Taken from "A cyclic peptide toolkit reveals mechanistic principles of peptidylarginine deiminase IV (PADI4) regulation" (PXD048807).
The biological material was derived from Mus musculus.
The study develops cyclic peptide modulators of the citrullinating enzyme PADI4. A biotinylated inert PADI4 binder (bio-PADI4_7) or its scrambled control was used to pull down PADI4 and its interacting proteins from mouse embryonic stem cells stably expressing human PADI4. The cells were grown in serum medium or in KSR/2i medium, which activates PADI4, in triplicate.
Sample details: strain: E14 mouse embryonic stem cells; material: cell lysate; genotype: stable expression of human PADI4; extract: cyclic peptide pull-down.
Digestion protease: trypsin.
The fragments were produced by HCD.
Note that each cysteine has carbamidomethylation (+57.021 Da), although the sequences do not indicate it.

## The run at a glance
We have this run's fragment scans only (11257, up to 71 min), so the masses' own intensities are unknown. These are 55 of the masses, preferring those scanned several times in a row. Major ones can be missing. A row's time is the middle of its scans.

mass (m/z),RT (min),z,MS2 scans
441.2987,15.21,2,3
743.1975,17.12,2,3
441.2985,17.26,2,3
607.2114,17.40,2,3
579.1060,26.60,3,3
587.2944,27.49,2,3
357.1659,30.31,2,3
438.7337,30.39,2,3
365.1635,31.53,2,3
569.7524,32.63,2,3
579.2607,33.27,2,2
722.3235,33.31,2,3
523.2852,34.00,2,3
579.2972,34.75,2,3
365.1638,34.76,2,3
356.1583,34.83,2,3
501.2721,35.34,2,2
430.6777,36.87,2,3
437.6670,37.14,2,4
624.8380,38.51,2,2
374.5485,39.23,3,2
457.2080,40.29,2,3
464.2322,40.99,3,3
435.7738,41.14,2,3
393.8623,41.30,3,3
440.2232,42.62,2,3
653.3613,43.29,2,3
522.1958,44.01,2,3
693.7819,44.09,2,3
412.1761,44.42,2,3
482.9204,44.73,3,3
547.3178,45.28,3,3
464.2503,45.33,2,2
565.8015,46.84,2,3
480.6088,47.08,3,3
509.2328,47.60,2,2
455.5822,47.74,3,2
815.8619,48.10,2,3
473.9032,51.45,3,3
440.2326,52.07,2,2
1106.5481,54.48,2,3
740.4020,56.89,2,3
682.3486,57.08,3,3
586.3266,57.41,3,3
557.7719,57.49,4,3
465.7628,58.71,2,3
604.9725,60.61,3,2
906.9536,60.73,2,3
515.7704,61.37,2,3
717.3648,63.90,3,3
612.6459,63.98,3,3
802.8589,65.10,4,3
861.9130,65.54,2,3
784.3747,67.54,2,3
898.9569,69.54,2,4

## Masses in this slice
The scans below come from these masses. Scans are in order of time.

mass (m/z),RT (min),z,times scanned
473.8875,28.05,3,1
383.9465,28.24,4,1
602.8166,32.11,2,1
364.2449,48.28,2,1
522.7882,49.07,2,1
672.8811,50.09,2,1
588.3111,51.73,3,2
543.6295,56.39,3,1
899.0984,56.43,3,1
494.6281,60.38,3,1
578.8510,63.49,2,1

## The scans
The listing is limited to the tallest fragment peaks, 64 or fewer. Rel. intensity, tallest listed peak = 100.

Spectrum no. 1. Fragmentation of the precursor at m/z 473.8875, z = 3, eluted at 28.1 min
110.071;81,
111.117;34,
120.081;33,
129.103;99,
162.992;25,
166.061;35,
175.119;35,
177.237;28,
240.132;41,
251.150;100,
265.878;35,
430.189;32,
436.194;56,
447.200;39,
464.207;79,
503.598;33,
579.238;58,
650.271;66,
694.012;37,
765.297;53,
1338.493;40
Shortlist:
1) LHFEKDADSSDR [0.99]
Fragment matches:
  251.15 b2+
  110.07 H immonium
  464.21 y4+
  650.27 y6+
  579.24 y5+
  436.19 y11+++
  765.30 y7+
  447.20 y8++
  175.12 y1+
  120.08 F immonium
  430.19 int(KDAD)

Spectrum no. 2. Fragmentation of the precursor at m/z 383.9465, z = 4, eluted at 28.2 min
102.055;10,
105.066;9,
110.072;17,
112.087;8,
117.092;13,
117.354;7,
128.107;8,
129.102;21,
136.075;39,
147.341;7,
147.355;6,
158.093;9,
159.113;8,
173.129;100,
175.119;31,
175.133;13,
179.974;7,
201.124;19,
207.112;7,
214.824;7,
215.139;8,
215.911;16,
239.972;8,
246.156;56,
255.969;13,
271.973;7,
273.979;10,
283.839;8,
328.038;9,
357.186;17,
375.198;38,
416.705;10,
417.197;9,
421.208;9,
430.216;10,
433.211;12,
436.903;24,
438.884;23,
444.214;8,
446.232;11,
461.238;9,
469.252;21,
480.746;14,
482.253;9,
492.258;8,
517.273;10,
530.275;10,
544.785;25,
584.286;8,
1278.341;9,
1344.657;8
Shortlist:
1) SIEDKTRGEAAEAR [0.99]
Fragment matches:
  173.13 a2+
  246.16 y2+
  375.20 y3+
  175.12 y1+
  201.12 b2+
  357.19 y3-H2O+
  480.75 y9++
  446.23 y4+
  102.06 E immonium
  517.27 y5+
  158.09 y1-NH3+
  112.09 R-NH3 immonium

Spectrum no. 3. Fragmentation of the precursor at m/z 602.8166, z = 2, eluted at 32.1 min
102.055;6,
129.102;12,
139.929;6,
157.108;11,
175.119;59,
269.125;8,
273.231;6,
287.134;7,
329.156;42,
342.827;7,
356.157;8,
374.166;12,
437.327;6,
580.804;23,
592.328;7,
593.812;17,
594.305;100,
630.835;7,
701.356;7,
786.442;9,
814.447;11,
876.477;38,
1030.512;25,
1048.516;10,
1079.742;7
Shortlist:
1) RGDTVATLSER [0.99]
Fragment matches:
  594.31 parent-NH3++
  175.12 y1+
  329.16 b3+
  876.48 y8+
  1030.51 b10+
  593.81 parent-H2O++
  374.17 y3-NH3+
  157.11 y1-H2O+
  814.45 b8+
  1048.52 y10+
  786.44 a8+
  701.36 b7+
  287.13 y2-NH3+
  102.06 E immonium

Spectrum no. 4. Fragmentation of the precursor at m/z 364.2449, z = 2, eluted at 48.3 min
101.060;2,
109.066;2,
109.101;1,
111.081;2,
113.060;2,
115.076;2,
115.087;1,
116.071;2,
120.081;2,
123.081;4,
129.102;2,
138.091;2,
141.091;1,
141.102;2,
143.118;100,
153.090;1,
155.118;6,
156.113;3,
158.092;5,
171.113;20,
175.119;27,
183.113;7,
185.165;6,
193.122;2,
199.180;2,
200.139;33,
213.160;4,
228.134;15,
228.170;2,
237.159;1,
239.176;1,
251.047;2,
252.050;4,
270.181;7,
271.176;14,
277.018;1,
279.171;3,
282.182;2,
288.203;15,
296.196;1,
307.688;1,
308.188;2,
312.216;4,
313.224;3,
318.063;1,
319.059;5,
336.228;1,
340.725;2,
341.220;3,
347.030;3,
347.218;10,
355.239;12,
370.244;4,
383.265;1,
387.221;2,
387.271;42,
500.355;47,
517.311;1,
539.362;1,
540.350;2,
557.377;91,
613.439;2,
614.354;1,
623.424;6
Shortlist:
1) GLGLVIR [0.98]
Fragment matches:
  143.12 a2+
  557.38 y5+
  500.36 y4+
  387.27 y3+
  200.14 a3+
  175.12 y1+
  171.11 b2+
  228.13 b3+
  288.20 y2+
  271.18 y2-NH3+
  355.24 parent-H2O++
  270.18 int(GLV)
  185.17 int(LV-CO)
  158.09 y1-NH3+
  213.16 int(LV)
  370.24 y3-NH3+
  341.22 b4+
  313.22 a4+
  540.35 y5-NH3+
  383.27 int(LGLV)

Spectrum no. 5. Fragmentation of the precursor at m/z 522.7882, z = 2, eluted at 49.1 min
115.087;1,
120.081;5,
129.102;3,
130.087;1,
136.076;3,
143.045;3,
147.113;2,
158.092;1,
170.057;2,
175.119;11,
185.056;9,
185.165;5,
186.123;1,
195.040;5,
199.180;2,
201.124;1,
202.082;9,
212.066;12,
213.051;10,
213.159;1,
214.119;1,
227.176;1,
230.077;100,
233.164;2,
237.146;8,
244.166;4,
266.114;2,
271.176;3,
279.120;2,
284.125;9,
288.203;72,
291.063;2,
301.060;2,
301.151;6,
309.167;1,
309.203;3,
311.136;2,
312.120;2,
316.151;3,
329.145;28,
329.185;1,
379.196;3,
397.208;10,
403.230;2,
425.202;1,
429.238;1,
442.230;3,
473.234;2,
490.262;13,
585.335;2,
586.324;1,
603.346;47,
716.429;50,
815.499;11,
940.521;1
Shortlist:
1) DNVILSDIR [0.99]
Fragment matches:
  230.08 b2+
  288.20 y2+
  716.43 y6+
  603.35 y5+
  329.15 b3+
  490.26 y4+
  212.07 b2-H2O+
  815.50 y7+
  175.12 y1+
  213.05 b2-NH3+
  202.08 a2+
  301.15 a3+
  185.17 int(VI-CO)
  442.23 b4+
  316.15 int(LSD)
  271.18 y2-NH3+
  403.23 y3+
  312.12 b3-NH3+
  311.14 b3-H2O+
  585.34 y5-H2O+
  199.18 int(IL-CO)
  473.23 y4-NH3+
  227.18 int(IL)
  201.12 int(LS)
  425.20 b4-NH3+
  586.32 y5-NH3+
  214.12 int(NV)
  186.12 int(NV-CO)
  213.16 int(VI)
  158.09 y1-NH3+

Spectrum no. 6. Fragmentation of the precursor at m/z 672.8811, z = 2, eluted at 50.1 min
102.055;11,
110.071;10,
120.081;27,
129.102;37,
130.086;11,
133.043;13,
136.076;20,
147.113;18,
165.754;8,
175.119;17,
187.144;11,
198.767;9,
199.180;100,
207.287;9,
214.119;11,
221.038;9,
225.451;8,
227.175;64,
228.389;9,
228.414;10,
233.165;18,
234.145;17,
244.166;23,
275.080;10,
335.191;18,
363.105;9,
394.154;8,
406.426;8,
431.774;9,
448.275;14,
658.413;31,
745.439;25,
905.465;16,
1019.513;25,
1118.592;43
Shortlist:
1) LIVNCSPLLTSK [0.99]
Fragment matches:
  199.18 a2+
  227.18 b2+
  1118.59 y10+
  129.10 y1-H2O+
  658.41 y6+
  1019.51 y9+
  745.44 y7+
  147.11 y1+
  335.19 y3+
  234.15 y2+
  905.47 y8+
  448.28 y4+
  133.04 C(cam) immonium
  130.09 y1-NH3+
  214.12 int(VN)
  275.08 int(NC)

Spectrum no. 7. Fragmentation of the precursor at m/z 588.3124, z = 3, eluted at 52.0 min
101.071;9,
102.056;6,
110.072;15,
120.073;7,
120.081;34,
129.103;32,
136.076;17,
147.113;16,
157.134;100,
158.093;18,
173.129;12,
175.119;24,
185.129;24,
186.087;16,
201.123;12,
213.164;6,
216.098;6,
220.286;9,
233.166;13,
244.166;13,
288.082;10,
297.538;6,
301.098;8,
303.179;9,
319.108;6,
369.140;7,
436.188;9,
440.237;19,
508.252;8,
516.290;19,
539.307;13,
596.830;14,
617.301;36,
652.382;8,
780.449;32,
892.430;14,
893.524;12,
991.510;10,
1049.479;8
Shortlist:
1) ALDDGVGNQLGALVHQR [0.99]
Fragment matches:
  157.13 a2+
  780.45 y7+
  175.12 y1+
  185.13 b2+
  440.24 y3+
  158.09 y1-NH3+
  110.07 H immonium
  596.83 y11++
  539.31 y4+
  893.52 y8+
  288.08 int(DDG)
  303.18 y2+
  101.07 Q immonium
  652.38 y5+

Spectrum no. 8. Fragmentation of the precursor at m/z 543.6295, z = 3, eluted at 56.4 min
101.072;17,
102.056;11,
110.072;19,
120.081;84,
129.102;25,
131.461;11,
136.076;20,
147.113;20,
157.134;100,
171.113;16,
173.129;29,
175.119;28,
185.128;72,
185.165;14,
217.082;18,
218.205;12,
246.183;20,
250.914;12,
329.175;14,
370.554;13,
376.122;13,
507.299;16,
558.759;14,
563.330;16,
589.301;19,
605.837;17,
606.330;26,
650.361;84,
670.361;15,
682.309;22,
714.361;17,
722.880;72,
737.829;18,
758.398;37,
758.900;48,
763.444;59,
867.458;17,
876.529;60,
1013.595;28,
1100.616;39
Shortlist:
1) IASEQSHLISQLFR [0.99]
Fragment matches:
  157.13 a2+
  120.08 F immonium
  650.36 y5+
  722.88 y12++
  185.13 b2+
  876.53 y7+
  763.44 y6+
  758.90 y13++ M+1
  1100.62 y9+
  758.40 y13++
  1013.60 y8+
  175.12 y1+
  606.33 y10-NH3++
  110.07 H immonium
  589.30 b11-NH3++
  217.08 int(SE)
  714.36 y12-NH3++
  605.84 y10-H2O++
  101.07 Q immonium
  507.30 y8++
  563.33 y4+
  670.36 y11-H2O++
  102.06 E immonium

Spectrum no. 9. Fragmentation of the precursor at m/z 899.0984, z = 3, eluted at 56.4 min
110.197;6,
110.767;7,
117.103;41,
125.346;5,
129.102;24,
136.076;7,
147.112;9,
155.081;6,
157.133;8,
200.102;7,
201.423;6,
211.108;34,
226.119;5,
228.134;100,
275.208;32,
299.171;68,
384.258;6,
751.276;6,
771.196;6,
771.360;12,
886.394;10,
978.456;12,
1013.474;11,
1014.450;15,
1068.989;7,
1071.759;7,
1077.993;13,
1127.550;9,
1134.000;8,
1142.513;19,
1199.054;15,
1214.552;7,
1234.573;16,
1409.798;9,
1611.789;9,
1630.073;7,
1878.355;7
Shortlist:
1) VQALEEANNDLENKIQDW(diox)YDKK [0.85]
Fragment matches:
  228.13 b2+
  299.17 b3+
  211.11 b2-NH3+
  275.21 y2+
  129.10 y1-H2O+
  1142.51 y18++
  1234.57 y20++
  1014.45 y7+
  1199.05 y19++
  1077.99 y17++
  771.36 y5+
  1013.47 y16++
  886.39 y6+
  1611.79 y12+
  1127.55 y8+
  147.11 y1+
  1134.00 y18-NH3++
  200.10 int(QA)
  1068.99 y17-H2O++
  136.08 Y immonium

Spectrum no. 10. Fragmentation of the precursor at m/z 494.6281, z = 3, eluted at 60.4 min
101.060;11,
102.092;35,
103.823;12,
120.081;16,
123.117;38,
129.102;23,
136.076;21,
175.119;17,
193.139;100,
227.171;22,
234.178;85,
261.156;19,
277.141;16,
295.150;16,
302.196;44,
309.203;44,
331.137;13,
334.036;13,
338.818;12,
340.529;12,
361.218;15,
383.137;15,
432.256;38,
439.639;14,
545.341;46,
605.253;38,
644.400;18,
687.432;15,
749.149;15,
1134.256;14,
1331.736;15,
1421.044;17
Shortlist:
1) LAQVSPELVLASVR [0.90]
Fragment matches:
  545.34 y5+
  432.26 y4+
  175.12 y1+
  361.22 y3+

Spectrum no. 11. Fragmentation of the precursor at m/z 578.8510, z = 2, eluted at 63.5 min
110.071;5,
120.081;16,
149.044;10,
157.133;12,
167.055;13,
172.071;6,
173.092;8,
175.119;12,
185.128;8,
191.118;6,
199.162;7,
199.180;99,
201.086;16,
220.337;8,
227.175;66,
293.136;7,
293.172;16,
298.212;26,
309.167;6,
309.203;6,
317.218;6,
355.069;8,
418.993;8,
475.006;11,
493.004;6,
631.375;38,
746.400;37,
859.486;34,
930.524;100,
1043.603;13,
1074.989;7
Shortlist:
1) LLALDTLLER [0.99]
Fragment matches:
  930.52 y8+
  199.18 a2+
  227.18 b2+
  631.38 y5+
  746.40 y6+
  859.49 y7+
  298.21 b3+
  1043.60 y9+
  175.12 y1+
  157.13 int(LA-CO)
  185.13 int(LA)

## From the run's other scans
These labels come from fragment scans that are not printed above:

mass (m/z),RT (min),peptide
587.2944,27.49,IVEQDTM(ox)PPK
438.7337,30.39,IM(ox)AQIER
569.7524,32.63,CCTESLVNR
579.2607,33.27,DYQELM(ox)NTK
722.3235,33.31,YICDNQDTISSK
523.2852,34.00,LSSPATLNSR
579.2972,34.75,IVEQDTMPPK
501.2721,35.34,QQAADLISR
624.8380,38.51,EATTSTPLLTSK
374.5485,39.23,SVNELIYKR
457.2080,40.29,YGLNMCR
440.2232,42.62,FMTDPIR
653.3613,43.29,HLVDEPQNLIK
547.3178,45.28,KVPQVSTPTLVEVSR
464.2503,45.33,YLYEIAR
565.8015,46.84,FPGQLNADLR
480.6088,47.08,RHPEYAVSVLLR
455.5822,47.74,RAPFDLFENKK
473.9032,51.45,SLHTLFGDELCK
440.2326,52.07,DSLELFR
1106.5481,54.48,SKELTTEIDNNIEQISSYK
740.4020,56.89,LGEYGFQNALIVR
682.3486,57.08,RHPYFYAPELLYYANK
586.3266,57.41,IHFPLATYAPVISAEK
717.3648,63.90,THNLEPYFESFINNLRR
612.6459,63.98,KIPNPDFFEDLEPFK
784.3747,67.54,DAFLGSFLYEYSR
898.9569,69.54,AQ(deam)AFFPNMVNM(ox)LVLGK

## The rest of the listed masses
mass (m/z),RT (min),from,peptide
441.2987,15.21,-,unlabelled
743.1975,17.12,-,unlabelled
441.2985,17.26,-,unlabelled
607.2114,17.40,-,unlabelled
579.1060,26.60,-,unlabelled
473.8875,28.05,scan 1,LHFEKDADSSDR
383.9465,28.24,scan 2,SIEDKTRGEAAEAR
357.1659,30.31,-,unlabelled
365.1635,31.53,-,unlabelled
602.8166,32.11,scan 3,RGDTVATLSER
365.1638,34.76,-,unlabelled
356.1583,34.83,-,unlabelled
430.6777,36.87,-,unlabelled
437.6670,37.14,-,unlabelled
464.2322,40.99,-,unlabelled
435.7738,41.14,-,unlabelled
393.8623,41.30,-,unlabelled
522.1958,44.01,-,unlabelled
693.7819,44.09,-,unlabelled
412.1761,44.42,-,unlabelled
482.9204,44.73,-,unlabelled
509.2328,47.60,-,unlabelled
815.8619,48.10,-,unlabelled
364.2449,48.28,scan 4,GLGLVIR
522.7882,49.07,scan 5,DNVILSDIR
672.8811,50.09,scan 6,LIVNCSPLLTSK
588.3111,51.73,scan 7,ALDDGVGNQLGALVHQR
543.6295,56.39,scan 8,IASEQSHLISQLFR
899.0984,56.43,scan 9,VQALEEANNDLENKIQDW(diox)YDKK
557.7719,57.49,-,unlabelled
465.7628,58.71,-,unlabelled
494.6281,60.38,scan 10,LAQVSPELVLASVR
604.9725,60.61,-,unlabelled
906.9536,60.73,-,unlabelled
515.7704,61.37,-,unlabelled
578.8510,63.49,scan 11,LLALDTLLER
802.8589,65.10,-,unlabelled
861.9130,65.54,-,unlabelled